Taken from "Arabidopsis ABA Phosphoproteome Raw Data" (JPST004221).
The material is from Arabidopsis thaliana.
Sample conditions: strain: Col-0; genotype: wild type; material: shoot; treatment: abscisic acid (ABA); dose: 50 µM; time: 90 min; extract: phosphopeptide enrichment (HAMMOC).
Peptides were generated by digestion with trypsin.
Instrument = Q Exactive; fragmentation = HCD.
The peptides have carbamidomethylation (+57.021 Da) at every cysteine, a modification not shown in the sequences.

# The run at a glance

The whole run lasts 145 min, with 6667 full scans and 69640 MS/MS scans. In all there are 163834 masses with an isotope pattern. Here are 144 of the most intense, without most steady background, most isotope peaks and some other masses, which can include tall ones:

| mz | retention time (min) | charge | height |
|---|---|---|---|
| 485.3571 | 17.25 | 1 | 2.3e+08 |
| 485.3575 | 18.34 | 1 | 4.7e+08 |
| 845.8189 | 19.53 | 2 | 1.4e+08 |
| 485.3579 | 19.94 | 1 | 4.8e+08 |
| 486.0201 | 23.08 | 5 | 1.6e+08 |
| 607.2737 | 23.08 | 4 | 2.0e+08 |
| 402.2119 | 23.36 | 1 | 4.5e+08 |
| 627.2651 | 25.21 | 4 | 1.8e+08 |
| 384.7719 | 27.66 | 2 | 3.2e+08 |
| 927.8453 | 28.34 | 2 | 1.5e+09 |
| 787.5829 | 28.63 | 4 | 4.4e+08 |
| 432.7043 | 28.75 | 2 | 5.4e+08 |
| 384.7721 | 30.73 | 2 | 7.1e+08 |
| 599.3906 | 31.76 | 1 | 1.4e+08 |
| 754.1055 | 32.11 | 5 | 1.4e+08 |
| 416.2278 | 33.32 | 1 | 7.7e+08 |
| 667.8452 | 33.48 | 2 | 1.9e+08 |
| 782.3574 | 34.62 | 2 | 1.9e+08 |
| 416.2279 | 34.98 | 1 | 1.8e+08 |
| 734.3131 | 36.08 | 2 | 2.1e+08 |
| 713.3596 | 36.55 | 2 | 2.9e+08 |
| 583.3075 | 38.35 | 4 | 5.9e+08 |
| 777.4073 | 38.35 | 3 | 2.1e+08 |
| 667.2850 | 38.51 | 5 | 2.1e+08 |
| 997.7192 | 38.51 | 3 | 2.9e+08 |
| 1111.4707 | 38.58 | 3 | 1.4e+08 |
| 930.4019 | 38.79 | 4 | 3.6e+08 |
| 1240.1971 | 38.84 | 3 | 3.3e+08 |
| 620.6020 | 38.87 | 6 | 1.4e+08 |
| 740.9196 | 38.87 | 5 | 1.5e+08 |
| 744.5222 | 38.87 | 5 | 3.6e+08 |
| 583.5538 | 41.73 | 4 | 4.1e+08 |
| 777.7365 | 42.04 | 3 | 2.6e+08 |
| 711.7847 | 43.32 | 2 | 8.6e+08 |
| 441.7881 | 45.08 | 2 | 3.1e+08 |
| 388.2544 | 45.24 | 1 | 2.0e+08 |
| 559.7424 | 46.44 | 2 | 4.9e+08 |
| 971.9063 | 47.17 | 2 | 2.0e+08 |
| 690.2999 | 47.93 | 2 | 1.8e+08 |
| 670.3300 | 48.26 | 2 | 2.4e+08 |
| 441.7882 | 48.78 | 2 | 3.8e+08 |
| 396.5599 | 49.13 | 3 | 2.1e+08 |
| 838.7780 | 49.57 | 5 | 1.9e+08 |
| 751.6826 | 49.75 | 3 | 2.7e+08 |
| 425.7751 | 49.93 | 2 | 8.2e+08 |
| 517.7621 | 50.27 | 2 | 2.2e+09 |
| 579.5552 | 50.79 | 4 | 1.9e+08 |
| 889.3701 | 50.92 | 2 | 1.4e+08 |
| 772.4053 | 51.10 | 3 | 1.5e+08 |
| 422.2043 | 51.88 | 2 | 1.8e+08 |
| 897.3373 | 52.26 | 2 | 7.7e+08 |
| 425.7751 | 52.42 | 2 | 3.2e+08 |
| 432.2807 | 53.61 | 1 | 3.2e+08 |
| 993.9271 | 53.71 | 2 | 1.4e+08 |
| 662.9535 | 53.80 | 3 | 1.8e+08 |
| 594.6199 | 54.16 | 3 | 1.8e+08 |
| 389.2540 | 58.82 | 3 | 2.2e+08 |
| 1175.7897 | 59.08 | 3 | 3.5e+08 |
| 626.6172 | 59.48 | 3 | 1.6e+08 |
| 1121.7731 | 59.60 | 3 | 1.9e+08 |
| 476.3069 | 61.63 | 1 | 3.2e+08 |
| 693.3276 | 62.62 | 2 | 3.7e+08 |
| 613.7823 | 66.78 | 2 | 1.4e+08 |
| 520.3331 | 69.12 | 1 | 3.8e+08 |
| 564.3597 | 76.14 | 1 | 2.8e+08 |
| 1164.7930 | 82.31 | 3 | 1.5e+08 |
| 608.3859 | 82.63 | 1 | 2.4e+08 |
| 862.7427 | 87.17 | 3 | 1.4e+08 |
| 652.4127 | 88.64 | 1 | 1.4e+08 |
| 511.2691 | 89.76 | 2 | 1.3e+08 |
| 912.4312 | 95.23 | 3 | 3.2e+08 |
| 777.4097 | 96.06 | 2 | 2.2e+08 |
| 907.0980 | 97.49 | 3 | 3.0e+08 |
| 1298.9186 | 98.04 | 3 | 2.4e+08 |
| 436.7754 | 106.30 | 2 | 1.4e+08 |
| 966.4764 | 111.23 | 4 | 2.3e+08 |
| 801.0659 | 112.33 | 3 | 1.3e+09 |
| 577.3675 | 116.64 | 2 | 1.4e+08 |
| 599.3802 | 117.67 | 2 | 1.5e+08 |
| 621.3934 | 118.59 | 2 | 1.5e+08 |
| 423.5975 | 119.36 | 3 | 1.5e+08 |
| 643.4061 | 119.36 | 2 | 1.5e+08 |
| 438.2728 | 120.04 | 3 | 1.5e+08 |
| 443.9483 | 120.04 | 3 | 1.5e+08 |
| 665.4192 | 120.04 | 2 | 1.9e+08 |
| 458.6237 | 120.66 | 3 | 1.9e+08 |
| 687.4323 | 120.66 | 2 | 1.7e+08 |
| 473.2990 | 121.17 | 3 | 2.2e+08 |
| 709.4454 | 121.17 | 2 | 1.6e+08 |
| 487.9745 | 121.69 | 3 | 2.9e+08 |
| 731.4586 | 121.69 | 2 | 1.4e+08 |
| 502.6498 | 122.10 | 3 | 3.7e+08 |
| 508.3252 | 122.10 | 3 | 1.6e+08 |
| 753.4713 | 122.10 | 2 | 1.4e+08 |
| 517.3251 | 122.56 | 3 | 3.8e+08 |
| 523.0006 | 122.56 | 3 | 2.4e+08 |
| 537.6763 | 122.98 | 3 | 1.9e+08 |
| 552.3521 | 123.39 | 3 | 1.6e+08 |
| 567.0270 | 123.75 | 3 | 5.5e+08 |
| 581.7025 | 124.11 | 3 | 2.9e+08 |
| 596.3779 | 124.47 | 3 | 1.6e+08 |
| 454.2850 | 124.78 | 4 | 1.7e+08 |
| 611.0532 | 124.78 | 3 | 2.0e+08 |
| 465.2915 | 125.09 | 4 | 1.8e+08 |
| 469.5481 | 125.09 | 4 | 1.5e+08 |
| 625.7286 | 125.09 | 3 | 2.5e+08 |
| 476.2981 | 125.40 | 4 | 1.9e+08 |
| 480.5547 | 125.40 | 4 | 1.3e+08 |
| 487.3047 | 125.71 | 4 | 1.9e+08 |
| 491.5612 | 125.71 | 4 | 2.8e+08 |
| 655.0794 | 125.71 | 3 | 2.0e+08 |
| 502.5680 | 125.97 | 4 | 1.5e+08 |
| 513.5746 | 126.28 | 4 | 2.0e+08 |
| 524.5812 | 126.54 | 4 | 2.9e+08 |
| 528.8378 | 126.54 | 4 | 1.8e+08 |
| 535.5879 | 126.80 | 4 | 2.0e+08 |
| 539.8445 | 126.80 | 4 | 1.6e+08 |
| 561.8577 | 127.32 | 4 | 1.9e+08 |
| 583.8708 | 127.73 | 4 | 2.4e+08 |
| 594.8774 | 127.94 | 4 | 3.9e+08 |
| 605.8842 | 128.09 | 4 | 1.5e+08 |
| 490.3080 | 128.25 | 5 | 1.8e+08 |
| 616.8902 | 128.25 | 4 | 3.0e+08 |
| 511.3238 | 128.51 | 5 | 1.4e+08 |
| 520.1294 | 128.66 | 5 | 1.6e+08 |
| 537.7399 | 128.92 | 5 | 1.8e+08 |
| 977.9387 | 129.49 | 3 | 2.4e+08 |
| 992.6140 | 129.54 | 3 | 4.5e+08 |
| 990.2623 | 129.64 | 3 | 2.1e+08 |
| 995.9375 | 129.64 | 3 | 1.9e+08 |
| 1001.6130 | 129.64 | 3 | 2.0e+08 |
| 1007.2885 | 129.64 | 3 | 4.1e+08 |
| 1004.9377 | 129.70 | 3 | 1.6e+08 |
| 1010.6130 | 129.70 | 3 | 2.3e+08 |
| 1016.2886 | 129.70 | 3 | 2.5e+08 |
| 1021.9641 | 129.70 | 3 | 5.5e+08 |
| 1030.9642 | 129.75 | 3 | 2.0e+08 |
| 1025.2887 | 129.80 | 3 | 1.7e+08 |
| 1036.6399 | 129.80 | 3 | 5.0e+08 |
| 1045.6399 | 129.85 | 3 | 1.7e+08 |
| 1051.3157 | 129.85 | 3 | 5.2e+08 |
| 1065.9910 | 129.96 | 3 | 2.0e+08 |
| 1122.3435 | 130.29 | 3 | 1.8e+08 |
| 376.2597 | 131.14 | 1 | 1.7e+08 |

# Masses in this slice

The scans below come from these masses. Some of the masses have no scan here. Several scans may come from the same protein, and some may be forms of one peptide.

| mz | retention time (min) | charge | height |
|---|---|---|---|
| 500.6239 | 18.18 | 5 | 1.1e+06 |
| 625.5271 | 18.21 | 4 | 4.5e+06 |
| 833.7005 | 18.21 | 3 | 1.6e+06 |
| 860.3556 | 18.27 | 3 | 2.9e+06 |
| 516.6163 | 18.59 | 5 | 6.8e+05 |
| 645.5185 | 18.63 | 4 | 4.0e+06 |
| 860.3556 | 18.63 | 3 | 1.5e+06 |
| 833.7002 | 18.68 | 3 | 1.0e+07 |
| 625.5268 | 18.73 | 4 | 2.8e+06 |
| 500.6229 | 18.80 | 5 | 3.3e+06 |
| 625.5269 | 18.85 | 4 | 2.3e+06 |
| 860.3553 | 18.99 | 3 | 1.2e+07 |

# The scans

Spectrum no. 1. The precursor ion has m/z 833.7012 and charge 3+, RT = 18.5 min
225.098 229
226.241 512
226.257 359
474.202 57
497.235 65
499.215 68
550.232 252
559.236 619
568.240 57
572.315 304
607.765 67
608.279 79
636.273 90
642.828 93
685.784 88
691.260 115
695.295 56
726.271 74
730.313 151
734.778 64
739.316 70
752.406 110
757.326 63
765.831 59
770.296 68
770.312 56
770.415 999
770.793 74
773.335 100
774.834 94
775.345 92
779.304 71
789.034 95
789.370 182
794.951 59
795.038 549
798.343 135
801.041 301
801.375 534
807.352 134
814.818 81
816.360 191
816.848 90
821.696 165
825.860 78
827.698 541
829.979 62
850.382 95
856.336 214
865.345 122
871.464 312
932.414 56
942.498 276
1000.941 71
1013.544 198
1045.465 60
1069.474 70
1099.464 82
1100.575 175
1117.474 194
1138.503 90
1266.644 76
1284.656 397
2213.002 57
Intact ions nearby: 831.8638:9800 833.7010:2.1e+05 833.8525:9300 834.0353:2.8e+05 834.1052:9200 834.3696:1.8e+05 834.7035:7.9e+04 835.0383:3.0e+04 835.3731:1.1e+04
Ions assigned:
mz,ion
572.315,y6
770.415,y8
871.464,y9
942.498,y10
1013.544,y11
1100.575,y12
1284.656,y14
642.828,y14(2+)
932.414,y19(2+)
1000.941,y20(2+)
1069.474,y21(2+)
225.098,b2
499.215,b4
636.273,b5
773.335,b6
474.202,b8(2+)
779.304,b14(2+)
814.818,b15(2+)
865.345,b16(2+)
752.406,y8-H2O
1266.644,y14-H2O
1117.474,b10-H3PO4
559.236,b10-H3PO4(2+)
607.765,b11-H3PO4(2+)
691.260,b12-H2O(2+)
734.778,b13-H2O(2+)
730.313,b14-H3PO4(2+)
770.296,b14-H2O(2+)
765.831,b15-H3PO4(2+)
816.360,b16-H3PO4(2+)
856.336,b16-H2O(2+)
608.279,a5
801.041,parent-H3PO4(3+)
827.698,parent-H2O(3+)
770.793,b14-H2O(2+) iso1
801.375,parent-H3PO4(3+) iso1
ID: HSHHHHSSST(ph)PSSAATPTPTAGAR (toss-up, 50%); alternatively HSHHHHSSS(ph)TPSSAATPTPTAGAR (long shot, 30%); alternatively HSHHHHS(ph)SSTPSSAATPTPTAGAR (long shot, 15%); alternatively HSHHHHSS(ph)STPSSAATPTPTAGAR (long shot, 10%)

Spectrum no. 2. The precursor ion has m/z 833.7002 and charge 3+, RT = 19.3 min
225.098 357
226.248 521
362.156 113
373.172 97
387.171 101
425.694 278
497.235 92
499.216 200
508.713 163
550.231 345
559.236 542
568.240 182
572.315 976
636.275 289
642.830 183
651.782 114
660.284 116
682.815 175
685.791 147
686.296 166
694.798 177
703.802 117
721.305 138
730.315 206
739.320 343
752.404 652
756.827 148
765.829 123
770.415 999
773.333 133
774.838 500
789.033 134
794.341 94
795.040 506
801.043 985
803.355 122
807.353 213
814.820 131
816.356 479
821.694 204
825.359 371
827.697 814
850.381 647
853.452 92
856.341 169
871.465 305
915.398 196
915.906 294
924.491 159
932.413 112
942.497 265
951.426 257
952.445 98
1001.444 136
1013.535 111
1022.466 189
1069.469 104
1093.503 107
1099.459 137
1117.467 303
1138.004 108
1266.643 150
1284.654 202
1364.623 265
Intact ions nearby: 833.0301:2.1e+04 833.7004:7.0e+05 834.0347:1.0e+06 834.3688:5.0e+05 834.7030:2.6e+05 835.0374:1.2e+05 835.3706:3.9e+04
Ions assigned:
mz,ion
572.315,y6
850.381,y8
425.694,y8(2+)
951.426,y9
1022.466,y10
1093.503,y11
1364.623,y14
682.815,y14(2+)
932.413,y19(2+)
1069.469,y21(2+)
1138.004,y22(2+)
225.098,b2
362.156,b3
499.216,b4
636.275,b5
773.333,b6
387.171,b6(2+)
568.240,b10(2+)
660.284,b12(2+)
703.802,b13(2+)
739.320,b14(2+)
774.838,b15(2+)
825.359,b16(2+)
752.404,y8-H3PO4
853.452,y9-H3PO4
924.491,y10-H3PO4
1266.643,y14-H3PO4
508.713,b9-H2O(2+)
1117.467,b10-H2O
559.236,b10-H2O(2+)
694.798,b13-H2O(2+)
730.315,b14-H2O(2+)
765.829,b15-H2O(2+)
816.356,b16-H2O(2+)
915.398,b18-H3PO4(2+)
801.043,parent-H3PO4(3+)
827.697,parent-H2O(3+)
373.172,internal-SSTP
915.906,b18-H3PO4(2+) iso1
ID: HSHHHHSSSTPSSAATPT(ph)PTAGAR (likely, 80%)

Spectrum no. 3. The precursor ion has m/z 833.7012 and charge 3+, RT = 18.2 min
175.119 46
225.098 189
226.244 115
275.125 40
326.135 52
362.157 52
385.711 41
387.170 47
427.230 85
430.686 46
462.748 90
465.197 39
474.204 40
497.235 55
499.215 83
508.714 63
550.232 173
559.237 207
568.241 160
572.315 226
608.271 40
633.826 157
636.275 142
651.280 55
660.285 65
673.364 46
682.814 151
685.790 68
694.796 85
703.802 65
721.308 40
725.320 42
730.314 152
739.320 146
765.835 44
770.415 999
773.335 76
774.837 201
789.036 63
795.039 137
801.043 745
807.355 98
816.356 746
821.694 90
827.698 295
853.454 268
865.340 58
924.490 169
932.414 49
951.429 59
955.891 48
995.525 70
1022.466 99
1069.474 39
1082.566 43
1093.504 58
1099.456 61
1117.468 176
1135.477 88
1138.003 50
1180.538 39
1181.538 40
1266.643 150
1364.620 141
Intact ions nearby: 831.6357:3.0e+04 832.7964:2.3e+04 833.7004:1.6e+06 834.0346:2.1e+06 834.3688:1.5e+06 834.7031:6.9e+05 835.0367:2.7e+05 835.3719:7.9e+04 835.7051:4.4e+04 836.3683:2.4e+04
Ions assigned:
mz,ion
175.119,y1
572.315,y6
673.364,y7
770.415,y8
385.711,y8(2+)
951.429,y9
1022.466,y10
1093.504,y11
1180.538,y12
1364.620,y14
682.814,y14(2+)
932.414,y19(2+)
1069.474,y21(2+)
1138.003,y22(2+)
225.098,b2
362.157,b3
499.215,b4
636.275,b5
773.335,b6
387.170,b6(2+)
430.686,b7(2+)
474.204,b8(2+)
1135.477,b10
568.241,b10(2+)
660.285,b12(2+)
703.802,b13(2+)
739.320,b14(2+)
774.837,b15(2+)
865.340,b16(2+)
853.454,y9-H3PO4
427.230,y9-H3PO4(2+)
924.490,y10-H3PO4
462.748,y10-H3PO4(2+)
995.525,y11-H3PO4
1082.566,y12-H3PO4
1266.643,y14-H3PO4
633.826,y14-H3PO4(2+)
465.197,b8-H2O(2+)
508.714,b9-H2O(2+)
1117.468,b10-H2O
559.237,b10-H2O(2+)
651.280,b12-H2O(2+)
694.796,b13-H2O(2+)
730.314,b14-H2O(2+)
765.835,b15-H2O(2+)
816.356,b16-H3PO4(2+)
801.043,parent-H3PO4(3+)
827.698,parent-H2O(3+)
275.125,internal-HH
1181.538,y12 iso1
ID: HSHHHHSSSTPSSAAT(ph)PTPTAGAR (near certain, 99%)

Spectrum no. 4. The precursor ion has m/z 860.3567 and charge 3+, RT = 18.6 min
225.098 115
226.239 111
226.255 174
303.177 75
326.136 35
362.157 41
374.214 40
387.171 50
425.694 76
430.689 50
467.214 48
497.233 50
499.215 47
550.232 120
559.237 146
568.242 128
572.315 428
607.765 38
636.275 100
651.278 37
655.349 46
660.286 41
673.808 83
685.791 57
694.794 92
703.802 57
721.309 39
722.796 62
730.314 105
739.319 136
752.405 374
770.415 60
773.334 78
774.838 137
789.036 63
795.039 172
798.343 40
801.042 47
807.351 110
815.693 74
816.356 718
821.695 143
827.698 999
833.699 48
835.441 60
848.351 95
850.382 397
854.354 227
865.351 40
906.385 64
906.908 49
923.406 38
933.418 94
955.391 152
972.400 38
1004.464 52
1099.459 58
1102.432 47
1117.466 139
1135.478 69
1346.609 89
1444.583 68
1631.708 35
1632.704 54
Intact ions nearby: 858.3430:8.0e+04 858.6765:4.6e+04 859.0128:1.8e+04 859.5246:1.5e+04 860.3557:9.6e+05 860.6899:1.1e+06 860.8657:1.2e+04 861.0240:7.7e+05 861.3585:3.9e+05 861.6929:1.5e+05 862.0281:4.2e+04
Compared with scan 3, the neutral mass is about 79.97 Da heavier. Recurring here: that scan's b10, b10(2+), b12(2+), b13(2+), b14(2+), b15(2+), b16(2+) and y6. Moved by the same mass, divided by the ion's charge: that scan's y8 to 850.382, y8(2+) to 425.694, y10 to 1102.432, y14 to 1444.583, y14(2+) to 722.796.
Ions assigned:
mz,ion
303.177,y3
374.214,y4
572.315,y6
850.382,y8
425.694,y8(2+)
1102.432,y10
1444.583,y14
722.796,y14(2+)
972.400,y19(2+)
225.098,b2
362.157,b3
499.215,b4
636.275,b5
773.334,b6
387.171,b6(2+)
430.689,b7(2+)
1135.478,b10
568.242,b10(2+)
660.286,b12(2+)
703.802,b13(2+)
739.319,b14(2+)
774.838,b15(2+)
865.351,b16(2+)
655.349,y7-H3PO4
752.405,y8-H3PO4
933.418,y9-H3PO4
467.214,y9-H3PO4(2+)
1004.464,y10-H3PO4
1346.609,y14-H3PO4
673.808,y14-H3PO4(2+)
923.406,y19-H3PO4(2+)
1117.466,b10-H2O
559.237,b10-H2O(2+)
607.765,b11-H2O(2+)
651.278,b12-H2O(2+)
694.794,b13-H2O(2+)
730.314,b14-H2O(2+)
1631.708,b16-H3PO4
816.356,b16-H3PO4(2+)
955.391,b18-H3PO4(2+)
827.698,parent-H3PO4(3+)
854.354,parent-H2O(3+)
1632.704,b16-H3PO4 iso1
ID: HSHHHHSSSTPSSAAT(ph)PT(ph)PTAGAR (near certain, 99%)

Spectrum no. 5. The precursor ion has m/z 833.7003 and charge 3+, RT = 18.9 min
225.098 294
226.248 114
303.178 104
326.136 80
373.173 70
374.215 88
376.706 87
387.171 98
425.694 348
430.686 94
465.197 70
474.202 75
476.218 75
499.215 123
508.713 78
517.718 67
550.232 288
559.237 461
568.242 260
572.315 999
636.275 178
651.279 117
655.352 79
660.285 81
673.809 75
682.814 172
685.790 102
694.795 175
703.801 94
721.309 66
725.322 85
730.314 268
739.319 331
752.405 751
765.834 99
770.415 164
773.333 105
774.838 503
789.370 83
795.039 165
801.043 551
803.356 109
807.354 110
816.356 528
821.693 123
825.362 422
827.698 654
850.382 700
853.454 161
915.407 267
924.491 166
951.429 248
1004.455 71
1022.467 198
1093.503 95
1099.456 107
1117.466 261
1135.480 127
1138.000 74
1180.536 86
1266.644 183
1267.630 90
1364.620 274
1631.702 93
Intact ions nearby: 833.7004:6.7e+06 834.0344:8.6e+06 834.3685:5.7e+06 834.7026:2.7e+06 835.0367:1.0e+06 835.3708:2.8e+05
Same precursor as scan 3. A modification may sit on another residue here, which would move the fragments between the two sites. Recurring here: scan 3's y6, y9, y10, y11, y12, y14, y14(2+) and y22(2+).
Ions assigned:
mz,ion
303.178,y3
374.215,y4
572.315,y6
850.382,y8
425.694,y8(2+)
951.429,y9
476.218,y9(2+)
1022.467,y10
1093.503,y11
1180.536,y12
1364.620,y14
682.814,y14(2+)
1138.000,y22(2+)
225.098,b2
499.215,b4
636.275,b5
773.333,b6
387.171,b6(2+)
430.686,b7(2+)
474.202,b8(2+)
517.718,b9(2+)
1135.480,b10
568.242,b10(2+)
660.285,b12(2+)
703.801,b13(2+)
739.319,b14(2+)
774.838,b15(2+)
825.362,b16(2+)
655.352,y7-H3PO4
752.405,y8-H3PO4
376.706,y8-H3PO4(2+)
853.454,y9-H3PO4
924.491,y10-H3PO4
1004.455,y10-H2O
1266.644,y14-H3PO4
673.809,y14-H2O(2+)
465.197,b8-H2O(2+)
508.713,b9-H2O(2+)
1117.466,b10-H2O
559.237,b10-H2O(2+)
651.279,b12-H2O(2+)
694.795,b13-H2O(2+)
730.314,b14-H2O(2+)
765.834,b15-H2O(2+)
1631.702,b16-H2O
816.356,b16-H2O(2+)
915.407,b18-H3PO4(2+)
801.043,parent-H3PO4(3+)
827.698,parent-H2O(3+)
373.173,internal-SSTP
ID: HSHHHHSSSTPSSAATPT(ph)PTAGAR (near certain, 99%)

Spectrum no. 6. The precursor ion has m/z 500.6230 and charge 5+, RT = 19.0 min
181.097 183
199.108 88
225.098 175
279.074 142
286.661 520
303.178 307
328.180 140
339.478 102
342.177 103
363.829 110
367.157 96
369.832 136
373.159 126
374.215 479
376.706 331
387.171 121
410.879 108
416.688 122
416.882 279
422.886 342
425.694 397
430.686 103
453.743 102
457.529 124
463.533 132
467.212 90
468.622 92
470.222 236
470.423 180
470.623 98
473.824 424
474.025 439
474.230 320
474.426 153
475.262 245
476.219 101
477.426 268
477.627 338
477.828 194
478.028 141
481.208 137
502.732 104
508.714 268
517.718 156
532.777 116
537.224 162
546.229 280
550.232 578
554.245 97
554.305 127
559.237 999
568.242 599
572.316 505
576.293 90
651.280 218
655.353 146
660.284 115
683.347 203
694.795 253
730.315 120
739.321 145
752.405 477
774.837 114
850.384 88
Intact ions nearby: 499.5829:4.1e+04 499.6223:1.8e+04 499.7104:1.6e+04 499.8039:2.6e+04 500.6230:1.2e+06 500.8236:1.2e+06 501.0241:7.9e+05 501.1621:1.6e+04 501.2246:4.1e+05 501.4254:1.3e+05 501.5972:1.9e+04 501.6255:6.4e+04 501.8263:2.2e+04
The same neutral mass as scan 5, at another charge and at about the same time. Shared peaks include scan 5's b14(2+), b15(2+), y3, y4, y6, y8, y8(2+) and y9(2+).
Ions assigned:
mz,ion
303.178,y3
374.215,y4
475.262,y5
572.316,y6
286.661,y6(2+)
850.384,y8
425.694,y8(2+)
476.219,y9(2+)
225.098,b2
387.171,b6(2+)
430.686,b7(2+)
517.718,b9(2+)
568.242,b10(2+)
660.284,b12(2+)
739.321,b14(2+)
774.837,b15(2+)
554.305,y6-H2O
655.353,y7-H3PO4
328.180,y7-H3PO4(2+)
752.405,y8-H3PO4
376.706,y8-H3PO4(2+)
416.688,y8-H2O(2+)
467.212,y9-H2O(2+)
502.732,y10-H2O(2+)
481.208,b4-H2O
508.714,b9-H2O(2+)
559.237,b10-H2O(2+)
651.280,b12-H2O(2+)
694.795,b13-H2O(2+)
730.315,b14-H2O(2+)
181.097,internal-TP-H2O
199.108,internal-TP
279.074,internal-PT(ph)
ID: HSHHHHSSSTPSSAATPT(ph)PTAGAR (near certain, 99%)

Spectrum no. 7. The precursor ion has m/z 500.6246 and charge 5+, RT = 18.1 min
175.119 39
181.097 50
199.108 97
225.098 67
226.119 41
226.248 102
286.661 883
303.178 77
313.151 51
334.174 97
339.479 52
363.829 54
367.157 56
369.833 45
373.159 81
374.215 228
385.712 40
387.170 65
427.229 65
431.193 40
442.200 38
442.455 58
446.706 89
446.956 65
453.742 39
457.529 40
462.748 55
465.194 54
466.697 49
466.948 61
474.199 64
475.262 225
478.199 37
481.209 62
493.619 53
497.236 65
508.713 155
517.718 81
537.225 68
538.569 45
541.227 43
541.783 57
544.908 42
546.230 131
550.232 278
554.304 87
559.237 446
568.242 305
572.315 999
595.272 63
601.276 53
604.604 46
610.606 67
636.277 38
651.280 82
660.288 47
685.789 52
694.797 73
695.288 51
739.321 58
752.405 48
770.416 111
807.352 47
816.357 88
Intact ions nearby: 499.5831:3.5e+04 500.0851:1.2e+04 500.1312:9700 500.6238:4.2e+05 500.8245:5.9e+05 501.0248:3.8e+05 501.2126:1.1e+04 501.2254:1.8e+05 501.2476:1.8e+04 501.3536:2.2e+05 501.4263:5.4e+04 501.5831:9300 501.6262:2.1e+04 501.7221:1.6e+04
The same neutral mass as scan 3, in a different charge state and at about the same time. Shared peaks include scan 3's b8(2+), b10(2+), b12(2+), b14(2+), y1, y6, y8 and y8(2+).
Ions assigned:
mz,ion
175.119,y1
303.178,y3
374.215,y4
475.262,y5
572.315,y6
286.661,y6(2+)
770.416,y8
385.712,y8(2+)
225.098,b2
636.277,b5
387.170,b6(2+)
474.199,b8(2+)
517.718,b9(2+)
568.242,b10(2+)
660.288,b12(2+)
739.321,b14(2+)
554.304,y6-H2O
752.405,y8-H2O
427.229,y9-H3PO4(2+)
462.748,y10-H3PO4(2+)
541.783,y12-H3PO4(2+)
481.209,b4-H2O
465.194,b8-H2O(2+)
508.713,b9-H2O(2+)
559.237,b10-H2O(2+)
651.280,b12-H2O(2+)
694.797,b13-H2O(2+)
816.357,b16-H3PO4(2+)
181.097,internal-TP-H2O
199.108,internal-TP
ID: HSHHHHSSSTPSSAAT(ph)PTPTAGAR (very likely, 90%)

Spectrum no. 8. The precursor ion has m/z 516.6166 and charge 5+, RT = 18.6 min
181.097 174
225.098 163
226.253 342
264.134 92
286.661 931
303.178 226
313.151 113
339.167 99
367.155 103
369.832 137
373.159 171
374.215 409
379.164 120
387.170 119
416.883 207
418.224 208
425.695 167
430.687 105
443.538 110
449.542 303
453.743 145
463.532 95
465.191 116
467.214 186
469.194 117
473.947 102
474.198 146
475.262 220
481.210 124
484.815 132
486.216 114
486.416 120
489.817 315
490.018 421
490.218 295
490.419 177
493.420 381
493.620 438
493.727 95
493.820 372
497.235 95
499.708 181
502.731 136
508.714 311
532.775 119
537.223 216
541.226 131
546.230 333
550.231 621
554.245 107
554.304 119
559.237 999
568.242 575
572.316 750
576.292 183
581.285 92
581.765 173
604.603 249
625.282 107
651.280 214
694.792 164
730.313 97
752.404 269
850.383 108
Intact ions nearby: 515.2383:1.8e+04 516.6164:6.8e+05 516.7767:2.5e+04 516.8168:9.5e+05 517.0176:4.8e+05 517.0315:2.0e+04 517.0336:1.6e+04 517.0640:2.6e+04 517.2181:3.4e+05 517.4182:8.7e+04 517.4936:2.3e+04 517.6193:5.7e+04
Ions assigned:
mz,ion
303.178,y3
374.215,y4
475.262,y5
572.316,y6
286.661,y6(2+)
850.383,y8
425.695,y8(2+)
225.098,b2
387.170,b6(2+)
430.687,b7(2+)
474.198,b8(2+)
568.242,b10(2+)
379.164,b10(3+)
554.304,y6-H2O
752.404,y8-H3PO4
467.214,y9-H3PO4(2+)
502.731,y10-H3PO4(2+)
581.765,y12-H3PO4(2+)
625.282,y13-H3PO4(2+)
481.210,b4-H2O
508.714,b9-H2O(2+)
559.237,b10-H2O(2+)
651.280,b12-H2O(2+)
694.792,b13-H2O(2+)
730.313,b14-H2O(2+)
ID: HSHHHHSSSTPSSAAT(ph)PT(ph)PTAGAR (long shot, 25%); alternatively HSHHHHSSS(ph)TPSSAATPT(ph)PTAGAR (long shot, 20%); alternatively HSHHHHSS(ph)STPSSAATPT(ph)PTAGAR (long shot, 15%); alternatively HSHHHHSSSTPS(ph)SAATPT(ph)PTAGAR (long shot, 10%)

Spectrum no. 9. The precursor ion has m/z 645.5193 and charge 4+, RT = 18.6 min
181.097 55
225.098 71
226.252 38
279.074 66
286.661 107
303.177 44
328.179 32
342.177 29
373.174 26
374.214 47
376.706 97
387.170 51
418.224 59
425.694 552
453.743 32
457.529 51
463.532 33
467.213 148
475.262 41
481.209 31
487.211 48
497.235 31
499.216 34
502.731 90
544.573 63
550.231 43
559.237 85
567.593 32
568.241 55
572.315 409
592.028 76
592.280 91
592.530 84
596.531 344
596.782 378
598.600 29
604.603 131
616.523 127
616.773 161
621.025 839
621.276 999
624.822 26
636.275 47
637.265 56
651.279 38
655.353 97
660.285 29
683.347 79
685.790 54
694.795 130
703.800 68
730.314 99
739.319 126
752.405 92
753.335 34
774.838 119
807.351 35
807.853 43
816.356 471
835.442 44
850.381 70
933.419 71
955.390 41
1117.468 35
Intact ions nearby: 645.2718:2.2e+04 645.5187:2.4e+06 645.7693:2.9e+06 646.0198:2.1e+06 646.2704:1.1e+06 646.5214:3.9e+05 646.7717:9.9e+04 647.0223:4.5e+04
Same neutral mass as scan 4, at another charge and at about the same time. Shared peaks include scan 4's b13(2+), b14(2+), b15(2+), y3, y4, y6, y8 and y8(2+).
Ions assigned:
mz,ion
303.177,y3
374.214,y4
475.262,y5
572.315,y6
286.661,y6(2+)
753.335,y7
850.381,y8
425.694,y8(2+)
225.098,b2
499.216,b4
636.275,b5
387.170,b6(2+)
568.241,b10(2+)
616.773,b11(2+)
660.285,b12(2+)
703.800,b13(2+)
739.319,b14(2+)
774.838,b15(2+)
655.353,y7-H3PO4
328.179,y7-H3PO4(2+)
752.405,y8-H3PO4
376.706,y8-H3PO4(2+)
933.419,y9-H3PO4
467.213,y9-H3PO4(2+)
502.731,y10-H3PO4(2+)
481.209,b4-H2O
1117.468,b10-H2O
559.237,b10-H2O(2+)
651.279,b12-H2O(2+)
694.795,b13-H2O(2+)
730.314,b14-H2O(2+)
816.356,b16-H3PO4(2+)
955.390,b18-H3PO4(2+)
621.025,parent-H3PO4(4+)
279.074,internal-T(ph)P
373.174,internal-SSTP
621.276,parent-H3PO4(4+) iso1
ID: HSHHHHSSSTPSSAAT(ph)PT(ph)PTAGAR (near certain, 99%)

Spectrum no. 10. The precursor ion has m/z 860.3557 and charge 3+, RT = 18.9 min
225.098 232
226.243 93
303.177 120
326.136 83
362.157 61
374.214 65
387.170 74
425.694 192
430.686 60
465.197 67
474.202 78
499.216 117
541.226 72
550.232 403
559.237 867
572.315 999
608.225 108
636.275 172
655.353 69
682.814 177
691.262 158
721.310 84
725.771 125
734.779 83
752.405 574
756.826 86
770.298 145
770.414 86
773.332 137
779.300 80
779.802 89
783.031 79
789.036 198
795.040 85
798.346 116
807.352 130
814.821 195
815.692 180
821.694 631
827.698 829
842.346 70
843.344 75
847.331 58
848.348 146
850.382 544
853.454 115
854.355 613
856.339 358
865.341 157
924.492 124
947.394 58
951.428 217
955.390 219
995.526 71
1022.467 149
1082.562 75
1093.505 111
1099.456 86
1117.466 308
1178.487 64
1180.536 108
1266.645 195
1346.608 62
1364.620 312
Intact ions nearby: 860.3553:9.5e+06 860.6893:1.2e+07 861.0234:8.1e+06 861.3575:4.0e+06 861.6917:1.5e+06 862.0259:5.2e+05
Same neutral mass as scan 9, at another charge and at about the same time. A modification may sit on another residue here, which would move the fragments between the two sites. Shared peaks include scan 9's b4, b5, b6(2+), y3, y4, y6, y8 and y8(2+).
Ions assigned:
mz,ion
303.177,y3
374.214,y4
572.315,y6
850.382,y8
425.694,y8(2+)
951.428,y9
1022.467,y10
1093.505,y11
1180.536,y12
1364.620,y14
682.814,y14(2+)
225.098,b2
362.157,b3
499.216,b4
636.275,b5
773.332,b6
387.170,b6(2+)
430.686,b7(2+)
947.394,b8
474.202,b8(2+)
608.225,b10(2+)
779.300,b14(2+)
814.821,b15(2+)
865.341,b16(2+)
655.353,y7-H3PO4
752.405,y8-H3PO4
853.454,y9-H3PO4
924.492,y10-H3PO4
995.526,y11-H3PO4
1082.562,y12-H3PO4
1266.645,y14-H3PO4
1346.608,y14-H2O
465.197,b8-H2O(2+)
1117.466,b10-H3PO4
559.237,b10-H3PO4(2+)
691.262,b12-H2O(2+)
734.779,b13-H2O(2+)
770.298,b14-H2O(2+)
856.339,b16-H2O(2+)
955.390,b18-H3PO4(2+)
827.698,parent-H3PO4(3+)
854.355,parent-H2O(3+)
779.802,b14(2+) iso1
ID: HSHHHHSSST(ph)PSSAATPT(ph)PTAGAR (toss-up, 55%); alternatively HSHHHHSSS(ph)TPSSAATPT(ph)PTAGAR (long shot, 30%); alternatively HSHHHHSS(ph)STPSSAATPT(ph)PTAGAR (long shot, 10%)

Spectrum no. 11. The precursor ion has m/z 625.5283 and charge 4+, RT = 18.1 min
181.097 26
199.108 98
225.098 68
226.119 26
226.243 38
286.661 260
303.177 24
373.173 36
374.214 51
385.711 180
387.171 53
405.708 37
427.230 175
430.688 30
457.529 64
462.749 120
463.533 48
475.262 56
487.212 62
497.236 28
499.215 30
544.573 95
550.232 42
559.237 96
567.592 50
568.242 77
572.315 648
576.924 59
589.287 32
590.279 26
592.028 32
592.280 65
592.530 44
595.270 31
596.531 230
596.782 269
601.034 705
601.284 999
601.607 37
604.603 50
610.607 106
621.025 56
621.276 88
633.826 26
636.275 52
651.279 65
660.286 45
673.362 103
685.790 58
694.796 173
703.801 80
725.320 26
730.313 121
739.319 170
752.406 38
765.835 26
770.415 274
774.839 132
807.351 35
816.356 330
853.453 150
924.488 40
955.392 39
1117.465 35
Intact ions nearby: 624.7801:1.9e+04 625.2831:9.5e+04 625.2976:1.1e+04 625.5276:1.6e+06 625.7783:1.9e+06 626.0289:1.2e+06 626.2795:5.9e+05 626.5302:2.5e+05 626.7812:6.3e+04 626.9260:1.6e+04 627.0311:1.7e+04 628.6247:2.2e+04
The same neutral mass as scan 3, in a different charge state and at about the same time. Shared peaks include that scan's b12(2+), b13(2+), b14(2+), b15(2+), y6, y7, y8 and y8(2+).
Ions assigned:
mz,ion
303.177,y3
374.214,y4
475.262,y5
572.315,y6
286.661,y6(2+)
673.362,y7
770.415,y8
385.711,y8(2+)
225.098,b2
499.215,b4
636.275,b5
387.171,b6(2+)
430.688,b7(2+)
568.242,b10(2+)
660.286,b12(2+)
703.801,b13(2+)
739.319,b14(2+)
774.839,b15(2+)
752.406,y8-H2O
853.453,y9-H3PO4
427.230,y9-H3PO4(2+)
924.488,y10-H3PO4
462.749,y10-H3PO4(2+)
633.826,y14-H3PO4(2+)
1117.465,b10-H2O
559.237,b10-H2O(2+)
651.279,b12-H2O(2+)
694.796,b13-H2O(2+)
730.313,b14-H2O(2+)
765.835,b15-H2O(2+)
816.356,b16-H3PO4(2+)
955.392,b18-H2O(2+)
601.034,parent-H3PO4(4+)
621.025,parent-H2O(4+)
621.276,parent-NH3(4+)
181.097,internal-TP-H2O
199.108,internal-TP
373.173,internal-SSTP
601.284,parent-H3PO4(4+) iso1
ID: HSHHHHSSSTPSSAAT(ph)PTPTAGAR (near certain, 99%)

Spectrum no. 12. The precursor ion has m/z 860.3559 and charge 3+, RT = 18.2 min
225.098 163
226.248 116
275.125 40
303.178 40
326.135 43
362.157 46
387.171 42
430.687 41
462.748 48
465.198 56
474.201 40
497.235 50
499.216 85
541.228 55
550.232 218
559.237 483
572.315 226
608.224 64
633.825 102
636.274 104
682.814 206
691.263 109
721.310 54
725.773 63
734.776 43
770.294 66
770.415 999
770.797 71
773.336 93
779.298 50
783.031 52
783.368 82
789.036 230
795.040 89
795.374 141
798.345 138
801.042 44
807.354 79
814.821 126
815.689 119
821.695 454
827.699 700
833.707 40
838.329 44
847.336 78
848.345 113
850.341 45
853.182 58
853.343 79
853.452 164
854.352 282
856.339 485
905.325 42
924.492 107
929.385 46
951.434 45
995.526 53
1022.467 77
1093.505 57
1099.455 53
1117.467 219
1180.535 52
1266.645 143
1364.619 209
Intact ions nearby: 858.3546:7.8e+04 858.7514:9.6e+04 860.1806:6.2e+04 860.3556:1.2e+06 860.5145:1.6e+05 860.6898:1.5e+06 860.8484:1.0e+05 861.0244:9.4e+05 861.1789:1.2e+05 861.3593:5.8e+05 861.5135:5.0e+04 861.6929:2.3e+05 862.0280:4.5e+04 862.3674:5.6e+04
Ions assigned:
mz,ion
303.178,y3
572.315,y6
770.415,y8
951.434,y9
1022.467,y10
1093.505,y11
1180.535,y12
1364.619,y14
682.814,y14(2+)
225.098,b2
362.157,b3
499.216,b4
636.274,b5
773.336,b6
387.171,b6(2+)
430.687,b7(2+)
608.224,b10(2+)
779.298,b14(2+)
814.821,b15(2+)
905.325,b16(2+)
853.452,y9-H3PO4
924.492,y10-H3PO4
462.748,y10-H3PO4(2+)
995.526,y11-H3PO4
1266.645,y14-H3PO4
633.825,y14-H3PO4(2+)
929.385,b8-H3PO4
465.198,b8-H3PO4(2+)
1117.467,b10-H3PO4
559.237,b10-H3PO4(2+)
691.263,b12-H2O(2+)
734.776,b13-H2O(2+)
770.294,b14-H2O(2+)
856.339,b16-H3PO4(2+)
827.699,parent-H3PO4(3+)
854.352,parent-H2O(3+)
275.125,internal-HH
770.797,b14-H2O(2+) iso1
ID: HSHHHHSS(ph)STPSSAAT(ph)PTPTAGAR (toss-up, 50%); alternatively HSHHHHSSST(ph)PSSAAT(ph)PTPTAGAR (long shot, 25%); alternatively HSHHHHS(ph)SSTPSSAAT(ph)PTPTAGAR (long shot, 10%); alternatively HSHHHHSSS(ph)TPSSAAT(ph)PTPTAGAR (long shot, 10%)

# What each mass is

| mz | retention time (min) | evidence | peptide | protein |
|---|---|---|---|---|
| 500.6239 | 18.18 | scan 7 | HSHHHHSSSTPSSAAT(ph)PTPTAGAR | PHOS32 |
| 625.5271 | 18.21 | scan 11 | HSHHHHSSSTPSSAAT(ph)PTPTAGAR | PHOS32 |
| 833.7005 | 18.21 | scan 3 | HSHHHHSSSTPSSAAT(ph)PTPTAGAR | PHOS32 |
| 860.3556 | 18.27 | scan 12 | HSHHHHSS(ph)STPSSAAT(ph)PTPTAGAR (site uncertain) | PHOS32 |
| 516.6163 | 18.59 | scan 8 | HSHHHHSSSTPSSAAT(ph)PT(ph)PTAGAR (only a guess) | PHOS32, if the peptide is right |
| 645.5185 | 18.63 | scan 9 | HSHHHHSSSTPSSAAT(ph)PT(ph)PTAGAR | PHOS32 |
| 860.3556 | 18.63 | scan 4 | HSHHHHSSSTPSSAAT(ph)PT(ph)PTAGAR | PHOS32 |
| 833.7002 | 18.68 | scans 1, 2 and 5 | HSHHHHSSSTPSSAATPT(ph)PTAGAR | PHOS32 |
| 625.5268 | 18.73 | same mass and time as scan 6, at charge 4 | HSHHHHSSSTPSSAATPT(ph)PTAGAR | PHOS32 |
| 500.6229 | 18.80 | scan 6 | HSHHHHSSSTPSSAATPT(ph)PTAGAR | PHOS32 |
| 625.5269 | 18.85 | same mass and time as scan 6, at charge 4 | HSHHHHSSSTPSSAATPT(ph)PTAGAR | PHOS32 |
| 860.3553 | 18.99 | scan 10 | HSHHHHSSST(ph)PSSAATPT(ph)PTAGAR (site uncertain) | PHOS32 |